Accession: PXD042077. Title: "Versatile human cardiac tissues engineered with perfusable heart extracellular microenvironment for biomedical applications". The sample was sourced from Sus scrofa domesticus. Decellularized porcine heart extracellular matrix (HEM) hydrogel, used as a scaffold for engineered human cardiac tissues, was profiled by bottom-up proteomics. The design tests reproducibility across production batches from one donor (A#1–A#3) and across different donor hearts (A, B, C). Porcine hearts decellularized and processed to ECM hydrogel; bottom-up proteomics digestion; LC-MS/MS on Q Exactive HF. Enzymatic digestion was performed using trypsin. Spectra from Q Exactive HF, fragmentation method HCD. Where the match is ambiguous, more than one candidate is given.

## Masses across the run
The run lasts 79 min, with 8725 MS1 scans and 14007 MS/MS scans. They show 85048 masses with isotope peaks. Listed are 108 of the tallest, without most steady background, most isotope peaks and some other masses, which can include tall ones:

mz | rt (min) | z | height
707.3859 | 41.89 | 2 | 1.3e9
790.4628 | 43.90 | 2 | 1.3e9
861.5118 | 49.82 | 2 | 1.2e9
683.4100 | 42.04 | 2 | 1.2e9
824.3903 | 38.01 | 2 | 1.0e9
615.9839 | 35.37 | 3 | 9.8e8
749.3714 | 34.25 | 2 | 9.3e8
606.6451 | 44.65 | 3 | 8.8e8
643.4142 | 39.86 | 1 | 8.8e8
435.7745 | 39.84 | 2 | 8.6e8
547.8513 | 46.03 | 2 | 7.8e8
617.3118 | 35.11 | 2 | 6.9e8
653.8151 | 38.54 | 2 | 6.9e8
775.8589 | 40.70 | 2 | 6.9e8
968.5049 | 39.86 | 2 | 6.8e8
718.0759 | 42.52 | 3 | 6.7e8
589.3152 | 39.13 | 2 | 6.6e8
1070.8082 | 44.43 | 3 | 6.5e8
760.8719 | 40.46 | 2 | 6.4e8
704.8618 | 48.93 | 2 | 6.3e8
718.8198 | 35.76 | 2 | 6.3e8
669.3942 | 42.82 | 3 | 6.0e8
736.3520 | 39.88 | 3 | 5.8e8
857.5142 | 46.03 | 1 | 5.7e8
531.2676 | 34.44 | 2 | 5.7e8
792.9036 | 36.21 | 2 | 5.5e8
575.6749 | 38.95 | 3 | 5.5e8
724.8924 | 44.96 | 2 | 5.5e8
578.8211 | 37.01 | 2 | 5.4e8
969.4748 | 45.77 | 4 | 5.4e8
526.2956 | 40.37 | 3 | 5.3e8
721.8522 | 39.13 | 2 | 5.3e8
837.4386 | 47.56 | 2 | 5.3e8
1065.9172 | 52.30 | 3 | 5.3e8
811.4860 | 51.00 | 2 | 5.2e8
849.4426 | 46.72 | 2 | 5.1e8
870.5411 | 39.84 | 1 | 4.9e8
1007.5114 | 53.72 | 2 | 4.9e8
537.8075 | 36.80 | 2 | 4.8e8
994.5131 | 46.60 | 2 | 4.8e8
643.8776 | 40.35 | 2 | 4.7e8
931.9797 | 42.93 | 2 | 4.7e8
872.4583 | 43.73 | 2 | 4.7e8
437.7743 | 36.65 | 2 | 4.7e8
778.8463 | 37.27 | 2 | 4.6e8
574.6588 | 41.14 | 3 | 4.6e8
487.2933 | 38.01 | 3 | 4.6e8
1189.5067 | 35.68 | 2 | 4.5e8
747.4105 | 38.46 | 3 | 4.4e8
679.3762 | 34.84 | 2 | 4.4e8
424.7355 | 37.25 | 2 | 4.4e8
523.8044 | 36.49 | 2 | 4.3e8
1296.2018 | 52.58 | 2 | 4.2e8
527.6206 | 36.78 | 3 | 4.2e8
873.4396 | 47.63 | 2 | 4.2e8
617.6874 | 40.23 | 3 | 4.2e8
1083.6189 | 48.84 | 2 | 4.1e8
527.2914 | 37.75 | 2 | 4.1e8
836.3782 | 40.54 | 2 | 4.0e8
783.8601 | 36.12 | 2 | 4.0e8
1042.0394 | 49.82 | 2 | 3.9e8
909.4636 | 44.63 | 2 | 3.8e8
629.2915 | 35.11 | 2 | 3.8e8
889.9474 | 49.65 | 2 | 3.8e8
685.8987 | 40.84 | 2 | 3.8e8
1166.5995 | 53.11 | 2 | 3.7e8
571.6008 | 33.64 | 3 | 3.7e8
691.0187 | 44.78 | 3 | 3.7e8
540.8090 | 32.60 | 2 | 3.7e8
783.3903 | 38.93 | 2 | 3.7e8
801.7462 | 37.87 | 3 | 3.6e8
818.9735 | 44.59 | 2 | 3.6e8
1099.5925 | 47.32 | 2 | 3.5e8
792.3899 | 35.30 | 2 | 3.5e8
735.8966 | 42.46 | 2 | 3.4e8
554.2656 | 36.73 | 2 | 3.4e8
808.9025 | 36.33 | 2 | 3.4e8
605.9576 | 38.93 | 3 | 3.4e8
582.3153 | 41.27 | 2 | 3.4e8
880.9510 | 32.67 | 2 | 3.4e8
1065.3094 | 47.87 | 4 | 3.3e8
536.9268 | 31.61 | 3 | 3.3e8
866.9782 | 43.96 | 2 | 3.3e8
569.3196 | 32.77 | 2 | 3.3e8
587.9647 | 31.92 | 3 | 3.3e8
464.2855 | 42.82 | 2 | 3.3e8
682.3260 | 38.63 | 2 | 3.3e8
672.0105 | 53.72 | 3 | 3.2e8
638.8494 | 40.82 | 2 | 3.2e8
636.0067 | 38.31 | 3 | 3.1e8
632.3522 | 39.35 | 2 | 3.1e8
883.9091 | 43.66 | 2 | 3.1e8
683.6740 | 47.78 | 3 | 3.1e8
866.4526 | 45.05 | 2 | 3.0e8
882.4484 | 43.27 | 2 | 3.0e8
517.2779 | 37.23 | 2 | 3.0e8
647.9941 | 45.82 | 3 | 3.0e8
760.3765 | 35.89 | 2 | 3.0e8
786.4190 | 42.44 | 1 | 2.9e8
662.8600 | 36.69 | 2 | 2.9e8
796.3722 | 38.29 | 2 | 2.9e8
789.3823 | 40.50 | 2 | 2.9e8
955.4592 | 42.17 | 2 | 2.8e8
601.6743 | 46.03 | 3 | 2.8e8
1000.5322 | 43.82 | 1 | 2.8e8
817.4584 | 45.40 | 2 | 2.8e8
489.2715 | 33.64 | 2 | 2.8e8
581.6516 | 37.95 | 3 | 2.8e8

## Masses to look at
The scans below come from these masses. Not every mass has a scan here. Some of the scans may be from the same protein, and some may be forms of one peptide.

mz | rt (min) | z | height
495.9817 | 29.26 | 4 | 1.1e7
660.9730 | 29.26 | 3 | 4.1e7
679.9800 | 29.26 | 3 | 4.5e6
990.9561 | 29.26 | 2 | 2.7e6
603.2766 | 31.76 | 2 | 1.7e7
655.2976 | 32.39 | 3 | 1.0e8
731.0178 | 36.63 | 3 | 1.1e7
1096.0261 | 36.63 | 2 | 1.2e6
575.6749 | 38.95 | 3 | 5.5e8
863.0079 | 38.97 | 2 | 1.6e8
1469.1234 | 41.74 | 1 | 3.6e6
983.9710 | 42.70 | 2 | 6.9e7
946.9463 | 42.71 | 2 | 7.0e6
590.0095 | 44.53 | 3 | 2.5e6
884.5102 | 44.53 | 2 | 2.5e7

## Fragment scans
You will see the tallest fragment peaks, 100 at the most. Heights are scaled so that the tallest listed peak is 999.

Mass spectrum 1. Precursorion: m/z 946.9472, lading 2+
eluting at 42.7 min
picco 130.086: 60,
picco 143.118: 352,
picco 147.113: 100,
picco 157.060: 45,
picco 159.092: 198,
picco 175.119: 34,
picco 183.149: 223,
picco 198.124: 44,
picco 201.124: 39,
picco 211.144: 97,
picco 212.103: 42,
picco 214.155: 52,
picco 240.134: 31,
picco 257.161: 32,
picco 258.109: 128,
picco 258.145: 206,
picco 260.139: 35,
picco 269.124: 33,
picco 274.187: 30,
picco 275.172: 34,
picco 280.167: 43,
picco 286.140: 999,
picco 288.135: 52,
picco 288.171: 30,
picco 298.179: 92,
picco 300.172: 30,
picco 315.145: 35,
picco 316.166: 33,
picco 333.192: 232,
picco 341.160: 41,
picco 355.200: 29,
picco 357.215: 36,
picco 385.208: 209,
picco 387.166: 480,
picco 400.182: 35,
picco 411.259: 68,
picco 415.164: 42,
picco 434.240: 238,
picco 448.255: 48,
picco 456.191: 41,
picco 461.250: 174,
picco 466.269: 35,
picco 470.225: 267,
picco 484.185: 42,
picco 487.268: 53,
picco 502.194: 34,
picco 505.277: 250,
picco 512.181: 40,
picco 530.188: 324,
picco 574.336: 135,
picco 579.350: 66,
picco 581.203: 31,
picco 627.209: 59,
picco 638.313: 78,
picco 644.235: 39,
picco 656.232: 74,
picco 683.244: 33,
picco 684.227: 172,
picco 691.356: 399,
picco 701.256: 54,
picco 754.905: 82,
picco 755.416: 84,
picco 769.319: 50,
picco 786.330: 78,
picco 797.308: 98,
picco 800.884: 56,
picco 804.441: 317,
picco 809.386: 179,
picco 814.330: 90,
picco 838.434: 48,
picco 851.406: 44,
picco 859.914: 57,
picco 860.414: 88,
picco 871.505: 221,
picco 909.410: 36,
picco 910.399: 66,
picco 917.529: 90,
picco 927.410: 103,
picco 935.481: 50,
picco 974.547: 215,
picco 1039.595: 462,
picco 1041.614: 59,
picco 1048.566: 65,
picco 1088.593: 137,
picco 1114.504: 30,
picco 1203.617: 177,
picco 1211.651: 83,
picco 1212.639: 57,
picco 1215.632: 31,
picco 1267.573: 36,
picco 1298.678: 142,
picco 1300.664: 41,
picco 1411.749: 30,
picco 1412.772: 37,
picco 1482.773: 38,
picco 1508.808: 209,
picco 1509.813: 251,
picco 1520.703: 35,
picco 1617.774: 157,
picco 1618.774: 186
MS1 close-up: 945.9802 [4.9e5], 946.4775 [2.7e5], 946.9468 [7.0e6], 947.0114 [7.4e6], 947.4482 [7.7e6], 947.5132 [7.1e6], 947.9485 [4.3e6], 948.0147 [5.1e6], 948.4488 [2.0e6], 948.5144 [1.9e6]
Candidate sequences:
* SSTPN(-17.03)GYDNGIIWATWK - moderate
From: Fibrinogen gamma chain (FGG, A0A8D1JIK3), if the peptide is right
Explained peaks: y(1)-NH3 at 130.09, y(1) at 147.11, b(2)-H2O at 157.06, imm. W at 159.09, b(3)-H2O at 258.11, internal-STP at 286.14, y(2)-NH3 at 316.17, y(2) at 333.19, internal-DNGI at 400.18, internal-PN(-17.03)GY at 415.16, y(3) at 434.24, y(4)-H2O at 487.27, y(4) at 505.28, internal-PN(-17.03)GYD at 530.19, internal-PN(-17.03)GYDN at 644.24, y(5) at 691.36, y(6) at 804.44, y(14)++ at 809.39, y(15)-NH3++ at 851.41, y(15)++ at 859.91, y(15)++ isotope at 860.41, y(7) at 917.53, y(8) at 974.55, y(9) at 1088.59, y(10) at 1203.62, y(14) at 1617.77, y(14) isotope at 1618.77

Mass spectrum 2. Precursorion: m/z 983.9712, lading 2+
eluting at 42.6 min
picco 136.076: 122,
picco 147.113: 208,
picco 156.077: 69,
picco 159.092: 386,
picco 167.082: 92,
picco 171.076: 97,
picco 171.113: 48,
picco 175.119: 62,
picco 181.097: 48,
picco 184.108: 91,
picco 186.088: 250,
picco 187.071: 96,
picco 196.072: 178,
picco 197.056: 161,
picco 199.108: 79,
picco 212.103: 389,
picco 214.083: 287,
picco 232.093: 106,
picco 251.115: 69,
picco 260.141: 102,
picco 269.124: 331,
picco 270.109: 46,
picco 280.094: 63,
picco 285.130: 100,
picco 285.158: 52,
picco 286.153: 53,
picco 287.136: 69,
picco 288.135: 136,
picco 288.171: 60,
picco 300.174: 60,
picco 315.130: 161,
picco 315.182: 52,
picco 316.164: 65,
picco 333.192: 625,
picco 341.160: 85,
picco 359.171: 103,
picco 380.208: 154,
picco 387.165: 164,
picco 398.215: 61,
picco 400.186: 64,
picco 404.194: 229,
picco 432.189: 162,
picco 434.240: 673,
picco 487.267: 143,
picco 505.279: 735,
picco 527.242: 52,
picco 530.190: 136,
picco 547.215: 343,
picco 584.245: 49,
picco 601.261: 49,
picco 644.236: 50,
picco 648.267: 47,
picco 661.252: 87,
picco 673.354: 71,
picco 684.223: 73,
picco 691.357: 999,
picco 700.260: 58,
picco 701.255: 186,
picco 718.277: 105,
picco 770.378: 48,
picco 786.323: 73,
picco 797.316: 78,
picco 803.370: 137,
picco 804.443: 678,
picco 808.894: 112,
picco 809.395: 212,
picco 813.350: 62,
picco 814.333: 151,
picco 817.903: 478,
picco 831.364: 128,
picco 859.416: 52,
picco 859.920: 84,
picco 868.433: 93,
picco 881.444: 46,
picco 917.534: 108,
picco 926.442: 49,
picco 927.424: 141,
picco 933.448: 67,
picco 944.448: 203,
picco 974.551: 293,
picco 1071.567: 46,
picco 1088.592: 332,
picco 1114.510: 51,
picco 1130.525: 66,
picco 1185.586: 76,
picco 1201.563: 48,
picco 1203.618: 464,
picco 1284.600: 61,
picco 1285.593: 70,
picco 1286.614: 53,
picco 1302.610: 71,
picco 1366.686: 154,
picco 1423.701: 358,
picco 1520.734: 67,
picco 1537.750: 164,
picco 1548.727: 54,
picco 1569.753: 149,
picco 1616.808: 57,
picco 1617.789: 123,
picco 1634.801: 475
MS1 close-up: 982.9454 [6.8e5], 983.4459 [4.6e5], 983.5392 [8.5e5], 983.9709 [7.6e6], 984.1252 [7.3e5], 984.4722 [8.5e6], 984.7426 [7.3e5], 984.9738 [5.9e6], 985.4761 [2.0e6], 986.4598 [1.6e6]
Candidate sequences:
* (+57.02)-SSTPNGYDNGIIWATWK - moderate
From: Fibrinogen gamma chain (FGG, A0A8D1JIK3), if the peptide is right
Explained peaks: imm. Y at 136.08, y(1) at 147.11, imm. W at 159.09, internal-GI at 171.11, internal-TP-H2O at 181.10, internal-PN-CO at 184.11, internal-TP at 199.11, internal-PN at 212.10, b(2)-H2O at 214.08, b(2) at 232.09, internal-TW-CO at 260.14, internal-PNG at 269.12, internal-NGI at 285.16, internal-TW at 288.14, b(3)-H2O at 315.13, y(2)-H2O at 315.18, y(2)-NH3 at 316.16, y(2) at 333.19, internal-WAT-H2O at 341.16, internal-WAT at 359.17, internal-STPN at 400.19, internal-PNGY at 432.19, y(3) at 434.24, y(4)-H2O at 487.27, y(4) at 505.28, internal-PNGYD at 547.22, b(6) at 601.26, y(5)-H2O at 673.35, y(5) at 691.36, y(6) at 804.44, y(14)-H2O++ at 808.89, y(14)-NH3++ at 809.40, y(14)++ at 817.90, y(15)-H2O++ at 859.42, y(15)-NH3++ at 859.92, y(15)++ at 868.43, y(7) at 917.53, y(8) at 974.55, y(9)-NH3 at 1071.57, y(9) at 1088.59, y(10) at 1203.62, y(11) at 1366.69, y(12) at 1423.70, y(13)-NH3 at 1520.73, y(13) at 1537.75, y(14)-H2O at 1616.81, y(14)-NH3 at 1617.79, y(14) at 1634.80

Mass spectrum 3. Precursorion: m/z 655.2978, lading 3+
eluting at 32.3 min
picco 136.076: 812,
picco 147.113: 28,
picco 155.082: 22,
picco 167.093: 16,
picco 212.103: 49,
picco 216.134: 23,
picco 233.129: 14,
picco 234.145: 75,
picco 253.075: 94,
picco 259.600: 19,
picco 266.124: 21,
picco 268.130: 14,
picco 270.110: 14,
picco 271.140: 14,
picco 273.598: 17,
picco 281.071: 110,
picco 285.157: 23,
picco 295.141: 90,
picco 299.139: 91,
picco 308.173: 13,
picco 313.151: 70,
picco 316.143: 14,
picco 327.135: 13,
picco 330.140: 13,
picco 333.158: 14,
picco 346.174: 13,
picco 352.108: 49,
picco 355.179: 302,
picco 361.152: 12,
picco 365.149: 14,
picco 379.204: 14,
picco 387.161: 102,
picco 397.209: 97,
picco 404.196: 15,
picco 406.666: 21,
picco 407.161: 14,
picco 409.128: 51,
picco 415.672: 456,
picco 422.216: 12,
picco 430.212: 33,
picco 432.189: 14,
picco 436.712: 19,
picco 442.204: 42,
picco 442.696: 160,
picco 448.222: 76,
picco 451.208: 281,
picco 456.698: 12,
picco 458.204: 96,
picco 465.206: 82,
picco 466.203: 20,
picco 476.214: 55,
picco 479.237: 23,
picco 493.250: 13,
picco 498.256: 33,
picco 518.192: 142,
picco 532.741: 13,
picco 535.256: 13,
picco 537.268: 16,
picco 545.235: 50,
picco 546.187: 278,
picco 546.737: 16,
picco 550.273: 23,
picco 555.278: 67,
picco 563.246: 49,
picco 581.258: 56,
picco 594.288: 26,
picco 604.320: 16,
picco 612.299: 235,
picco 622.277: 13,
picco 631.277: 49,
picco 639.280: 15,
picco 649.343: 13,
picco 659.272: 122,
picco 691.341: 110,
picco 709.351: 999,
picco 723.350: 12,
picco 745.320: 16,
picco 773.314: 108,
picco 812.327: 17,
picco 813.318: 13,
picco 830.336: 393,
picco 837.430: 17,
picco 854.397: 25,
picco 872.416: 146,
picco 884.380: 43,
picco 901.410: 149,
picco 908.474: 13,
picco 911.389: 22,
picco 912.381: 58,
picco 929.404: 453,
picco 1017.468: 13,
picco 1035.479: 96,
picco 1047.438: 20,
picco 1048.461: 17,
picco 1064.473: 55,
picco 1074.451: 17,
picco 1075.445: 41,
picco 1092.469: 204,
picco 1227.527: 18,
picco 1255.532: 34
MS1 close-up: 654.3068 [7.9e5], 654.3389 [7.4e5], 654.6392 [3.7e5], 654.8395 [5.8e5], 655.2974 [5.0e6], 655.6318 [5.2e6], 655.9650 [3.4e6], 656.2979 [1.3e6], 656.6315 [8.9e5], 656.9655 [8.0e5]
Candidate sequences:
* C(+39.99)HAGHLNGVYYPGGTYSK - moderate
From: Fibrinogen gamma chain (FGG, A0A8D1JIK3), if the peptide is right
Explained peaks: imm. Y at 136.08, y(1) at 147.11, internal-PG at 155.08, internal-PGG at 212.10, y(2)-H2O at 216.13, y(2) at 234.15, a(2) at 253.08, internal-HAG at 266.12, internal-NGV at 271.14, b(5)++ at 273.60, b(2) at 281.07, internal-LNG at 285.16, internal-YY-CO at 299.14, internal-GHL at 308.17, internal-PGGT at 313.15, internal-YY at 327.14, b(6)++ at 330.14, y(7)-H2O++ at 346.17, b(3) at 352.11, y(7)++ at 355.18, b(7)++ at 387.16, y(3) at 397.21, b(8)-H2O++ at 406.67, b(8)-NH3++ at 407.16, b(4) at 409.13, b(8)++ at 415.67, internal-GHLN at 422.22, y(8)++ at 436.71, b(9)++ at 465.21, internal-PGGTY at 476.21, y(4) at 498.26, a(5) at 518.19, y(5)-H2O at 537.27, b(5) at 546.19, b(10)++ at 546.74, y(5) at 555.28, internal-PGGTYS at 563.25, y(6)-H2O at 594.29, y(6) at 612.30, a(6) at 631.28, b(6) at 659.27, y(7)-H2O at 691.34, y(7) at 709.35, a(7) at 745.32, b(7) at 773.31, b(8)-H2O at 812.33, b(8) at 830.34, y(8)-H2O at 854.40, y(8) at 872.42, a(9) at 901.41, b(9)-H2O at 911.39, b(9)-NH3 at 912.38, b(9) at 929.40, y(9)-H2O at 1017.47, y(9) at 1035.48, a(10) at 1064.47, b(10)-H2O at 1074.45, b(10)-NH3 at 1075.45, b(10) at 1092.47, b(11) at 1255.53

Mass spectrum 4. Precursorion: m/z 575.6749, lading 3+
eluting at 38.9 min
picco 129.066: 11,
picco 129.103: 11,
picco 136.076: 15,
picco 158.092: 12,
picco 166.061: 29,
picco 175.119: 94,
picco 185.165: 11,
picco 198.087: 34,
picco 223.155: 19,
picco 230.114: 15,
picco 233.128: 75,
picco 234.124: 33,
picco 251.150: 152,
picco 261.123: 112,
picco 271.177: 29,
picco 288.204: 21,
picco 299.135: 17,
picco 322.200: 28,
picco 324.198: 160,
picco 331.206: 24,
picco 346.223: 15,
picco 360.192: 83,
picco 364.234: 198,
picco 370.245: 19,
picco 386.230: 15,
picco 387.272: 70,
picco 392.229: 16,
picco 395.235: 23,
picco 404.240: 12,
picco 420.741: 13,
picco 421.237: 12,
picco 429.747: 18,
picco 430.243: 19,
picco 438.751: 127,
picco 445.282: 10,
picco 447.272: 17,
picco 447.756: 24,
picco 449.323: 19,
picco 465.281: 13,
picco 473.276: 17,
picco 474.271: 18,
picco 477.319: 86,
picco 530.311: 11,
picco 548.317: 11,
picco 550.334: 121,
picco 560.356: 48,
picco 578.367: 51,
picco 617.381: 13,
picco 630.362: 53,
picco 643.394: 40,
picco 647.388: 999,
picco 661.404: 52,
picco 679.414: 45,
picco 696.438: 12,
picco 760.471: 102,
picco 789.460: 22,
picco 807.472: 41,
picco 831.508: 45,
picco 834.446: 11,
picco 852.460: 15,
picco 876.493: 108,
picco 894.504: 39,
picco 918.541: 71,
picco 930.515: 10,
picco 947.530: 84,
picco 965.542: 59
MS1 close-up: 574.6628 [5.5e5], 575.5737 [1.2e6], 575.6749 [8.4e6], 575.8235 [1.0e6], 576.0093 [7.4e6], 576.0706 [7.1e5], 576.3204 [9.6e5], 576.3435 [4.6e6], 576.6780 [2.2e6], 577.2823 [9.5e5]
Candidate sequences:
* IHLITTQSAIPYVLR - very high
From: Fibrinogen gamma chain (FGG, A0A8D1JIK3)
Explained peaks: imm. Y at 136.08, y(1)-NH3 at 158.09, y(1) at 175.12, a(2) at 223.16, internal-TQ at 230.11, internal-PY-CO at 233.13, b(2) at 251.15, internal-PY at 261.12, y(2)-NH3 at 271.18, y(2) at 288.20, y(5)++ at 324.20, b(6)-H2O++ at 331.21, b(3)-H2O at 346.22, internal-PYV at 360.19, b(3) at 364.23, y(3)-NH3 at 370.25, y(3) at 387.27, b(7)-H2O++ at 395.24, b(7)++ at 404.24, b(8)-H2O++ at 438.75, b(8)++ at 447.76, a(4) at 449.32, internal-HLIT at 465.28, internal-IPYV at 473.28, b(9)-H2O++ at 474.27, b(4) at 477.32, y(4) at 550.33, b(5)-H2O at 560.36, b(5) at 578.37, y(5)-NH3 at 630.36, y(5) at 647.39, b(6)-H2O at 661.40, b(6) at 679.41, y(6) at 760.47, b(7)-H2O at 789.46, b(7) at 807.47, y(7) at 831.51, b(8)-H2O at 876.49, b(8) at 894.50, y(8) at 918.54, b(9)-H2O at 947.53, b(9) at 965.54

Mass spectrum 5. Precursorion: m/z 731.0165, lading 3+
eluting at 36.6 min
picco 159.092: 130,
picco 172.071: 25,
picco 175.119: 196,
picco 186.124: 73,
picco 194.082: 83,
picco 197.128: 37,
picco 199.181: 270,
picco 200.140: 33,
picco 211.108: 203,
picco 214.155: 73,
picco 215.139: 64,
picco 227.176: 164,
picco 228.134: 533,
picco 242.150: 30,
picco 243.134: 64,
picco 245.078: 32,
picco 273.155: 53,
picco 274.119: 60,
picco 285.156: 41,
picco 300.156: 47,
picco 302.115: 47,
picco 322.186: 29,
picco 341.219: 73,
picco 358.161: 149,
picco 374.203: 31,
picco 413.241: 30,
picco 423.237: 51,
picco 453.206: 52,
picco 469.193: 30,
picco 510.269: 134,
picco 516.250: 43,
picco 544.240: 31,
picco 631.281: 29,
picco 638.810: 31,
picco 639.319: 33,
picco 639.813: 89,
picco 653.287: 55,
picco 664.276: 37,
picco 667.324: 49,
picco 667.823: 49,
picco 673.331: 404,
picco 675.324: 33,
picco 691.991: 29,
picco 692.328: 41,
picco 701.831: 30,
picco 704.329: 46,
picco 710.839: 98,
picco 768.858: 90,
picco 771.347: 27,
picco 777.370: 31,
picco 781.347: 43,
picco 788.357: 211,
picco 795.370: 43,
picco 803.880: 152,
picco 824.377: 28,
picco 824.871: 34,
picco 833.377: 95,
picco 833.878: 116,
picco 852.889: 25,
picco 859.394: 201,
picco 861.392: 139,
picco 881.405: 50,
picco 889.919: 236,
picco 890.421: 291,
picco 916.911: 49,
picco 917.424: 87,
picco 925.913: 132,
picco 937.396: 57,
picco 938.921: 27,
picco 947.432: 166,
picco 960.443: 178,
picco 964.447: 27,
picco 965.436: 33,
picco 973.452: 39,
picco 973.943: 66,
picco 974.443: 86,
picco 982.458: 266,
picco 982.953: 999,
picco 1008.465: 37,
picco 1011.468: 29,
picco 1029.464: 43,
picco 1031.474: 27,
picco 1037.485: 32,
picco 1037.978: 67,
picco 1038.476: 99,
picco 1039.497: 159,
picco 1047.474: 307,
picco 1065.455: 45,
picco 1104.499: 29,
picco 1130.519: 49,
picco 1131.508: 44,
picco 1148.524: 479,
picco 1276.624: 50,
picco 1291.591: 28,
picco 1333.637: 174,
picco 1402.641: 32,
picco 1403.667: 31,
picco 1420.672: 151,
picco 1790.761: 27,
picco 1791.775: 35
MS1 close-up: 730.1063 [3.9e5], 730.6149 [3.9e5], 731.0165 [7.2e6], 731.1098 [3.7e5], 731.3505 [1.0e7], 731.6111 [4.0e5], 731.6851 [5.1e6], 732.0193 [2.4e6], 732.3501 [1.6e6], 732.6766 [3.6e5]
Candidate sequences:
* VQLEDWSGKTSTADYSTFR - very high
From: Fibrinogen gamma chain (FGG, A0A8D1JIK3)
Explained peaks: imm. W at 159.09, y(1) at 175.12, internal-GK at 186.12, a(2) at 200.14, b(2)-NH3 at 211.11, internal-QL-CO at 214.16, internal-LE-CO at 215.14, b(2) at 228.13, internal-QL at 242.15, internal-LE at 243.13, internal-ED at 245.08, internal-SGK at 273.16, internal-WS at 274.12, internal-DW at 302.12, y(2) at 322.19, b(3) at 341.22, internal-LED at 358.16, internal-SGKT at 374.20, y(3) at 423.24, y(4) at 510.27, internal-LEDW at 544.24, y(11)++ at 638.81, y(12)++ at 667.32, y(12)++ isotope at 667.82, y(5) at 673.33, y(13)-H2O++ at 701.83, y(13)++ at 710.84, y(6) at 788.36, y(14)-NH3++ at 795.37, y(14)++ at 803.88, y(7) at 859.39, y(15)++ at 861.39, y(16)-H2O++ at 916.91, y(16)++ at 925.91, y(8) at 960.44, y(17)-H2O++ at 973.45, y(17)-NH3++ at 973.94, y(17)-NH3++ isotope at 974.44, y(17)++ at 982.46, y(9)-H2O at 1029.46, y(18)-H2O++ at 1037.49, y(18)-NH3++ at 1037.98, y(18)-NH3++ isotope at 1038.48, y(9) at 1047.47, y(10)-H2O at 1130.52, y(10) at 1148.52, y(11) at 1276.62, y(12) at 1333.64, y(13) at 1420.67
Likely co-fragmented peptide: GNLLQC(+57.02)IC(+57.02)TGNGR/2 at m/z 731.85, with b(2) at 172.07, b(3) at 285.16, y(7) at 777.37, y(8) at 937.40, y(9) at 1065.46

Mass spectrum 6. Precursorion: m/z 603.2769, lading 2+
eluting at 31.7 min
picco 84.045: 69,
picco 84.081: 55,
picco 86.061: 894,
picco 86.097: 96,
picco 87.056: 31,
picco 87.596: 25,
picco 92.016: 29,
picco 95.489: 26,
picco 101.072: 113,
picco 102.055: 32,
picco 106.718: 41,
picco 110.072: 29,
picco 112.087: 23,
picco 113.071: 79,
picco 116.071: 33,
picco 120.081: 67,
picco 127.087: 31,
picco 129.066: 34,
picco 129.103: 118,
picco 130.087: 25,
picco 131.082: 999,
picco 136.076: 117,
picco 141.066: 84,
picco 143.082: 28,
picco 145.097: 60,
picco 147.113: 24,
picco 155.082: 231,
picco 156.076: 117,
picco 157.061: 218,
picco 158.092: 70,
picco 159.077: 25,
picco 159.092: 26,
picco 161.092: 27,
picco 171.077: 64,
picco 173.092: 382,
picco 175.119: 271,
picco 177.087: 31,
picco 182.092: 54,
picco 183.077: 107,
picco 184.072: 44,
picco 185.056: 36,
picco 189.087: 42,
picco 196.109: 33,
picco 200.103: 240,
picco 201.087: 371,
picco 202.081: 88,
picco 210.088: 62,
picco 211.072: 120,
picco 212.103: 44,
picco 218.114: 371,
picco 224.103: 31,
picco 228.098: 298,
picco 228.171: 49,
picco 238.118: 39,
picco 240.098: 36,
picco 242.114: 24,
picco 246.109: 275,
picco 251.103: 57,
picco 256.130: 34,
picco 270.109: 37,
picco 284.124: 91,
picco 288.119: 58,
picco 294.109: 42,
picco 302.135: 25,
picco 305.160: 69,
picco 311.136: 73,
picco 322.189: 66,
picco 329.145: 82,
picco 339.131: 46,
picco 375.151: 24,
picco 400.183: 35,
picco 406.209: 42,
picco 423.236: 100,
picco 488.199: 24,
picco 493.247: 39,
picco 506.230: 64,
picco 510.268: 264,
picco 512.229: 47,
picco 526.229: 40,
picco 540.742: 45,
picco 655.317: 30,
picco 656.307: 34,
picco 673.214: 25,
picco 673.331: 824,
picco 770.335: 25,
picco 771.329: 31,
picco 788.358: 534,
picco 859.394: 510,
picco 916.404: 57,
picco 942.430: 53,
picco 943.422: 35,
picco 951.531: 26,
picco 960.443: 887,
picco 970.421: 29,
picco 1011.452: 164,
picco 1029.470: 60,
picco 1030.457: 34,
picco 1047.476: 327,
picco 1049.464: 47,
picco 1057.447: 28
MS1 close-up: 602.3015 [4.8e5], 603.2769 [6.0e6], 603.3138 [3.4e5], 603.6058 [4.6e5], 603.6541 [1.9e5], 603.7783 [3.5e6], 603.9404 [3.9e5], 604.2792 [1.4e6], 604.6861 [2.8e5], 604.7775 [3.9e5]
Relative to scan 5, the neutral mass is about 985.49 Da lighter. The peaks in common include scan 5's y(2), y(3), y(4), y(5), y(6), y(7), y(8) and y(9).
Candidate sequences:
* (+57.02)-TSTADYSTFR - moderate
From: Fibrinogen gamma chain (FGG, A0A8D1JIK3), if the peptide is right
Explained peaks: imm. R-NH3 at 112.09, imm. F at 120.08, a(1) at 131.08, imm. Y at 136.08, internal-TA-CO at 145.10, internal-TA-H2O at 155.08, y(1)-NH3 at 158.09, b(1) at 159.08, internal-ST-CO at 161.09, internal-ST-H2O at 171.08, internal-TA at 173.09, y(1) at 175.12, internal-ST at 189.09, a(2) at 218.11, b(2)-H2O at 228.10, b(2) at 246.11, internal-YS at 251.10, internal-TAD-H2O at 270.11, internal-TAD at 288.12, y(2)-NH3 at 305.16, y(2) at 322.19, b(3)-H2O at 329.15, internal-STAD at 375.15, b(4)-H2O at 400.18, y(3)-NH3 at 406.21, y(3) at 423.24, y(4) at 510.27, y(5)-H2O at 655.32, y(5)-NH3 at 656.31, y(5) at 673.33, y(6)-NH3 at 771.33, y(6) at 788.36, y(7) at 859.39, y(8)-H2O at 942.43, y(8)-NH3 at 943.42, y(8) at 960.44, y(9)-H2O at 1029.47, y(9)-NH3 at 1030.46, y(9) at 1047.48

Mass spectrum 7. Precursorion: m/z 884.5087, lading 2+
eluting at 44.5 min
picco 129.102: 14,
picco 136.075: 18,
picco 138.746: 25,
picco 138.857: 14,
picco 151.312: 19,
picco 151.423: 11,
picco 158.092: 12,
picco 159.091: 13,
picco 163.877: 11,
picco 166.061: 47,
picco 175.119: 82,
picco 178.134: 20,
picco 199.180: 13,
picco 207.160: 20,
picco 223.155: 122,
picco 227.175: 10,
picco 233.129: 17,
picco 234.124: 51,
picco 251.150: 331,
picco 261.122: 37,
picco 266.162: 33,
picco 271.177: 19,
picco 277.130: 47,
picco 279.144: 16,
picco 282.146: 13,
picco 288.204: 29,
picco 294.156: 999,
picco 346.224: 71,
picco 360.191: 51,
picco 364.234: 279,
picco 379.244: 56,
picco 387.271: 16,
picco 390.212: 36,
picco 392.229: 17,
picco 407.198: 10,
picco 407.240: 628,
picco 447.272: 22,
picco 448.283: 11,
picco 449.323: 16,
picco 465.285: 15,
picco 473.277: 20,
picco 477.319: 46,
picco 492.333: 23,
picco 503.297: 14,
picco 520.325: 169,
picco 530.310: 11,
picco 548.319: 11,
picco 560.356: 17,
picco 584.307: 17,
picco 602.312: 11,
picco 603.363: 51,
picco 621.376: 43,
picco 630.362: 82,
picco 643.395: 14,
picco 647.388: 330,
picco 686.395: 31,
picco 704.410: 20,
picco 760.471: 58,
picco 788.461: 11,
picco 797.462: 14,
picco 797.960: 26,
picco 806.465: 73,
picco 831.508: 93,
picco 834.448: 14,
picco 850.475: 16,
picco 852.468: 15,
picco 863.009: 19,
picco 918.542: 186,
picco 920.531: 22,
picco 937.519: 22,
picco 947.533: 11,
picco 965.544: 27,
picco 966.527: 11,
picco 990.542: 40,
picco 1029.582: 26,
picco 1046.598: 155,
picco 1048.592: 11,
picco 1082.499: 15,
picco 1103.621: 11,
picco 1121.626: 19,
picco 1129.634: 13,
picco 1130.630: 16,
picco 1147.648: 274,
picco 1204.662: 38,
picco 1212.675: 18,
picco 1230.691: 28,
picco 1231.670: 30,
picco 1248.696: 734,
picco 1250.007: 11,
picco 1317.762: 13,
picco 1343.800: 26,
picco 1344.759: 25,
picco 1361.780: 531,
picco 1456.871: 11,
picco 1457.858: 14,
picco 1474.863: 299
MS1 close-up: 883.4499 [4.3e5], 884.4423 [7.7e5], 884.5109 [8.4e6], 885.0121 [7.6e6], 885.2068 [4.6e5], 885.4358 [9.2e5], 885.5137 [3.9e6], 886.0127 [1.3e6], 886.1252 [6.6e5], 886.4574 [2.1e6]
Against scan 4, the neutral mass is about 43.00 Da heavier. Recurring here: scan 4's y(1), y(2), y(3), y(5), y(6), y(7) and y(8). Moved by the same mass: scan 4's b(2) to 294.16, b(3) to 407.24, b(4) to 520.33, b(5) to 621.38, b(7) to 850.48.
Candidate sequences:
* (+43.01)-IHLITTQSAIPYVLR - high
From: Fibrinogen gamma chain (FGG, A0A8D1JIK3)
Explained peaks: a(1) at 129.10, imm. Y at 136.08, y(1)-NH3 at 158.09, y(1) at 175.12, internal-LI-CO at 199.18, internal-HL-CO at 223.16, internal-LI at 227.18, internal-PY-CO at 233.13, internal-HL at 251.15, internal-PY at 261.12, a(2) at 266.16, y(2)-NH3 at 271.18, y(2) at 288.20, b(2) at 294.16, internal-PYV at 360.19, internal-HLI at 364.23, a(3) at 379.24, y(3) at 387.27, b(3) at 407.24, internal-HLIT at 465.29, internal-IPYV at 473.28, a(4) at 492.33, b(4) at 520.33, b(5)-H2O at 603.36, b(5) at 621.38, y(5)-NH3 at 630.36, y(5) at 647.39, b(6)-H2O at 704.41, y(6) at 760.47, b(14)++ at 797.46, b(14)++ isotope at 797.96, y(14)++ at 806.47, y(7) at 831.51, b(7) at 850.48, y(8) at 918.54, b(8) at 937.52, b(9)-H2O at 990.54, y(9)-NH3 at 1029.58, y(9) at 1046.60, b(10)-H2O at 1103.62, b(10) at 1121.63, y(10)-H2O at 1129.63, y(10)-NH3 at 1130.63, y(10) at 1147.65, y(11)-H2O at 1230.69, y(11)-NH3 at 1231.67, y(11) at 1248.70, y(12)-NH3 at 1344.76, y(12) at 1361.78, y(13) at 1474.86

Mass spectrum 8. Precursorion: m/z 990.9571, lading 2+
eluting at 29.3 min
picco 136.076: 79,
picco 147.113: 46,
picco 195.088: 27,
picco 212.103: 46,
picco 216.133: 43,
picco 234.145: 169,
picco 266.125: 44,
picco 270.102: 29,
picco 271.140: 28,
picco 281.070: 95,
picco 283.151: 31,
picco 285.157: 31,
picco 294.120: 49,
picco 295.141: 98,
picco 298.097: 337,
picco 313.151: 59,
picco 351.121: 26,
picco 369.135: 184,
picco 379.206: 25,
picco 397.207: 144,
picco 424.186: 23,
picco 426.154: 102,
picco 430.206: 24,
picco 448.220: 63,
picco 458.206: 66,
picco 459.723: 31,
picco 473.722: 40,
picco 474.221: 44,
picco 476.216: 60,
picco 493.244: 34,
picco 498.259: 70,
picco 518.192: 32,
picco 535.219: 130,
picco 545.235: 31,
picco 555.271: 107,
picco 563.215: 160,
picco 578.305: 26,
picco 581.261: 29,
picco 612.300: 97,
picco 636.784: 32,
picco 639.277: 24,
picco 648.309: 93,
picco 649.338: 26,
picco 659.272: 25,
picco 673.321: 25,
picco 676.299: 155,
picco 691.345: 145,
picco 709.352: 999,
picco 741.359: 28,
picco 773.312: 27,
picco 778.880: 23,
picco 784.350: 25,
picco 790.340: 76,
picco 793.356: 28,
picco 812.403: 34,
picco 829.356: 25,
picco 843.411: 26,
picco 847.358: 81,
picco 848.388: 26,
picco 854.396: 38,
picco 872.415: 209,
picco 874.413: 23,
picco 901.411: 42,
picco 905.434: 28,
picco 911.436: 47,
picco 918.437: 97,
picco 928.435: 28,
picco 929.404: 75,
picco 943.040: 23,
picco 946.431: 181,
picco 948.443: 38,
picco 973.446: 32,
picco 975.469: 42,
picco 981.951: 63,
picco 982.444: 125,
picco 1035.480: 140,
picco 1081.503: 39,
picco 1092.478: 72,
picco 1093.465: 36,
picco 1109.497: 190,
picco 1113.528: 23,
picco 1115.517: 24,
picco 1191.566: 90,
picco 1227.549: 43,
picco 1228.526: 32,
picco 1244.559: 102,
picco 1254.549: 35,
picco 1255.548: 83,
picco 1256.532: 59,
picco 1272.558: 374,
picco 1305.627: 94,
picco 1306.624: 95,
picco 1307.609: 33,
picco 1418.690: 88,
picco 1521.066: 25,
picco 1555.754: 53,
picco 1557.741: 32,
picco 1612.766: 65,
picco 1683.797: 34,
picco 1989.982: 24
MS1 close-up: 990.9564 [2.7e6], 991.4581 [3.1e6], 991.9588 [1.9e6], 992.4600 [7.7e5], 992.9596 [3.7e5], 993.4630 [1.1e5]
Candidate sequences:
* C(+57.02)HAGHLNGVYYPGGTYSK - very high
From: Fibrinogen gamma chain (FGG, A0A8D1JIK3)
Explained peaks: imm. Y at 136.08, y(1) at 147.11, internal-GH at 195.09, internal-PGG at 212.10, y(2)-H2O at 216.13, y(2) at 234.15, internal-HAG at 266.13, a(2) at 270.10, internal-NGV at 271.14, internal-LNG at 285.16, b(2) at 298.10, internal-PGGT at 313.15, b(3)-H2O at 351.12, b(3) at 369.14, internal-AGHL at 379.21, y(3) at 397.21, internal-YYP at 424.19, b(4) at 426.15, b(9)++ at 473.72, b(9)++ isotope at 474.22, internal-PGGTY at 476.22, y(4) at 498.26, a(5) at 535.22, y(5) at 555.27, b(5) at 563.22, y(6) at 612.30, b(11)++ at 636.78, b(6) at 676.30, y(7)-H2O at 691.35, y(7) at 709.35, b(7)-NH3 at 773.31, b(15)-NH3++ at 784.35, b(7) at 790.34, b(8)-H2O at 829.36, b(8) at 847.36, y(8)-H2O at 854.40, y(8) at 872.42, a(9) at 918.44, b(9)-NH3 at 929.40, b(9) at 946.43, parent-H2O++ at 981.95, parent-NH3++ at 982.44, y(9) at 1035.48, a(10) at 1081.50, b(10)-NH3 at 1092.48, b(10) at 1109.50, y(11) at 1191.57, a(11) at 1244.56, b(11)-H2O at 1254.55, b(11) at 1272.56, y(12) at 1305.63, y(12) isotope at 1306.62, y(13) at 1418.69, y(14) at 1555.75, y(15) at 1612.77, y(16) at 1683.80

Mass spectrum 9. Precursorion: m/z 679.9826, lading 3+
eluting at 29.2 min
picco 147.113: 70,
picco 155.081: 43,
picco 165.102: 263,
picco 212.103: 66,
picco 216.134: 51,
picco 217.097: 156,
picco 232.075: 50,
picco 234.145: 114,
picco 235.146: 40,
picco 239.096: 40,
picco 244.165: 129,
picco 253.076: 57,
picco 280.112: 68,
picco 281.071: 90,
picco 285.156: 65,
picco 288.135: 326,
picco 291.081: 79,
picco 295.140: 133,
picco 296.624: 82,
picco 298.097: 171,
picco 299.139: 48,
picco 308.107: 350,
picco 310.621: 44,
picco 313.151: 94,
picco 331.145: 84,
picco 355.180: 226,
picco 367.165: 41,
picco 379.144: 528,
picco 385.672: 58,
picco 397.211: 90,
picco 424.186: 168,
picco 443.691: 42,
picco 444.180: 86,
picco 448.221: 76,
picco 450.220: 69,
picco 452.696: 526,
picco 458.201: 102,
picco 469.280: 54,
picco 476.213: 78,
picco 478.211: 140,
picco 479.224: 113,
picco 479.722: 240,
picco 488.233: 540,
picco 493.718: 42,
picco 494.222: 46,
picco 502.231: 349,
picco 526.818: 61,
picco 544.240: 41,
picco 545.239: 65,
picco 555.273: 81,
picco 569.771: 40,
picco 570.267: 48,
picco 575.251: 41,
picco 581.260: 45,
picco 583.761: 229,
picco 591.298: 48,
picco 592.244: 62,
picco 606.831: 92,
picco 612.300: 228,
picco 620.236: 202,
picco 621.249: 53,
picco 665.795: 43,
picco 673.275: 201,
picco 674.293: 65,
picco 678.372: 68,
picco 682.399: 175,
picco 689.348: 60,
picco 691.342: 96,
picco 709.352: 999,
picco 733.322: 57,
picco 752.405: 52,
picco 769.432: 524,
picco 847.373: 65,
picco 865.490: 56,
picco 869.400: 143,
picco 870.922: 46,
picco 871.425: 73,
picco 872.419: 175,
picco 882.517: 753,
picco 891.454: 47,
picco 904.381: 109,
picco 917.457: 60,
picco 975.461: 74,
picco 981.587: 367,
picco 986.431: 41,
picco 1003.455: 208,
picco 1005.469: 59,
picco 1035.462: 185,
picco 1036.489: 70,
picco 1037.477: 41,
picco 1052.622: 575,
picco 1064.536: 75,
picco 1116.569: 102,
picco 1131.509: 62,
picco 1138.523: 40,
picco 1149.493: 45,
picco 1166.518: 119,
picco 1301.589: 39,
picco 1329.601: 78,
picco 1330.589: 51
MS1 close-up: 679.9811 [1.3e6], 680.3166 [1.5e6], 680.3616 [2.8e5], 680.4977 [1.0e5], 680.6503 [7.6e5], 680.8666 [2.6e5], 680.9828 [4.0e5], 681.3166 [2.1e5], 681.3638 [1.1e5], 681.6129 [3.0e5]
Against scan 8, this peptide measures about 57.03 Da heavier. Shared peaks include that scan's b(2), y(1), y(2), y(3), y(5), y(6), y(7) and y(8). Moved by the same mass, divided by the ion's charge: that scan's b(5) to 620.24, b(6) to 733.32, b(8) to 904.38, b(9) to 1003.46, b(9)++ to 502.23.
Candidate sequences:
* C(+57.02)HAGH(+57.02)LNGVYYPGGTYSK - moderate
From: Fibrinogen gamma chain (FGG, A0A8D1JIK3), if the peptide is right
Explained peaks: y(1) at 147.11, internal-PGG at 212.10, y(2)-H2O at 216.13, y(2) at 234.15, y(2) isotope at 235.15, internal-LNG at 285.16, b(2) at 298.10, b(5)++ at 310.62, internal-PGGT at 313.15, y(7)++ at 355.18, b(6)++ at 367.17, y(3) at 397.21, b(7)++ at 424.19, b(8)-H2O++ at 443.69, b(8)-NH3++ at 444.18, b(8)++ at 452.70, internal-PGGTY at 476.21, b(9)-NH3++ at 493.72, b(9)-NH3++ isotope at 494.22, b(9)++ at 502.23, y(5) at 555.27, b(10)-NH3++ at 575.25, b(10)++ at 583.76, a(5) at 592.24, y(6) at 612.30, b(5) at 620.24, y(7)-H2O at 691.34, y(7) at 709.35, b(6) at 733.32, y(16)++ at 870.92, y(16)++ isotope at 871.43, y(8) at 872.42, b(8) at 904.38, a(9) at 975.46, b(9)-NH3 at 986.43, b(9) at 1003.46, a(10) at 1138.52, b(10)-NH3 at 1149.49, b(10) at 1166.52

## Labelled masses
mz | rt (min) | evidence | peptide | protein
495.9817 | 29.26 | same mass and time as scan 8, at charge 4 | C(+57.02)HAGHLNGVYYPGGTYSK | FGG
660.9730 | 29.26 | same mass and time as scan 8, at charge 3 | C(+57.02)HAGHLNGVYYPGGTYSK | FGG
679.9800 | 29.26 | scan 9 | C(+57.02)HAGH(+57.02)LNGVYYPGGTYSK (uncertain) | FGG, if the peptide is right
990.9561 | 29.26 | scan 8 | C(+57.02)HAGHLNGVYYPGGTYSK | FGG
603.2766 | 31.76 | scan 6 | (+57.02)-TSTADYSTFR (uncertain) | FGG, if the peptide is right
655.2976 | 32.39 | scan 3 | C(+39.99)HAGHLNGVYYPGGTYSK (uncertain) | FGG, if the peptide is right
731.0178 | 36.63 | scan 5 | VQLEDWSGKTSTADYSTFR | FGG
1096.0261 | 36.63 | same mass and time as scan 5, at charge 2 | VQLEDWSGKTSTADYSTFR | FGG
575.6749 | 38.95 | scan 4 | IHLITTQSAIPYVLR | FGG
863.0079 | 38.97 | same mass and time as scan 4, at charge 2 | IHLITTQSAIPYVLR | FGG
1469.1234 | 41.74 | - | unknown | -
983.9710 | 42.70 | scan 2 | (+57.02)-SSTPNGYDNGIIWATWK (uncertain) | FGG, if the peptide is right
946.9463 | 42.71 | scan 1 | SSTPN(-17.03)GYDNGIIWATWK (uncertain) | FGG, if the peptide is right
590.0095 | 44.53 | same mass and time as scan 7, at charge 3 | (+43.01)-IHLITTQSAIPYVLR | FGG
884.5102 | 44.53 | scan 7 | (+43.01)-IHLITTQSAIPYVLR | FGG

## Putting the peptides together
- Scans 4, 5, 7 and 8: 3 peptides of Fibrinogen gamma chain (FGG, A0A8D1JIK3). These scans cover residues 260-293 and 366-383 of its 454 residues. Scans 1, 2, 3, 6 and 9 may belong here too.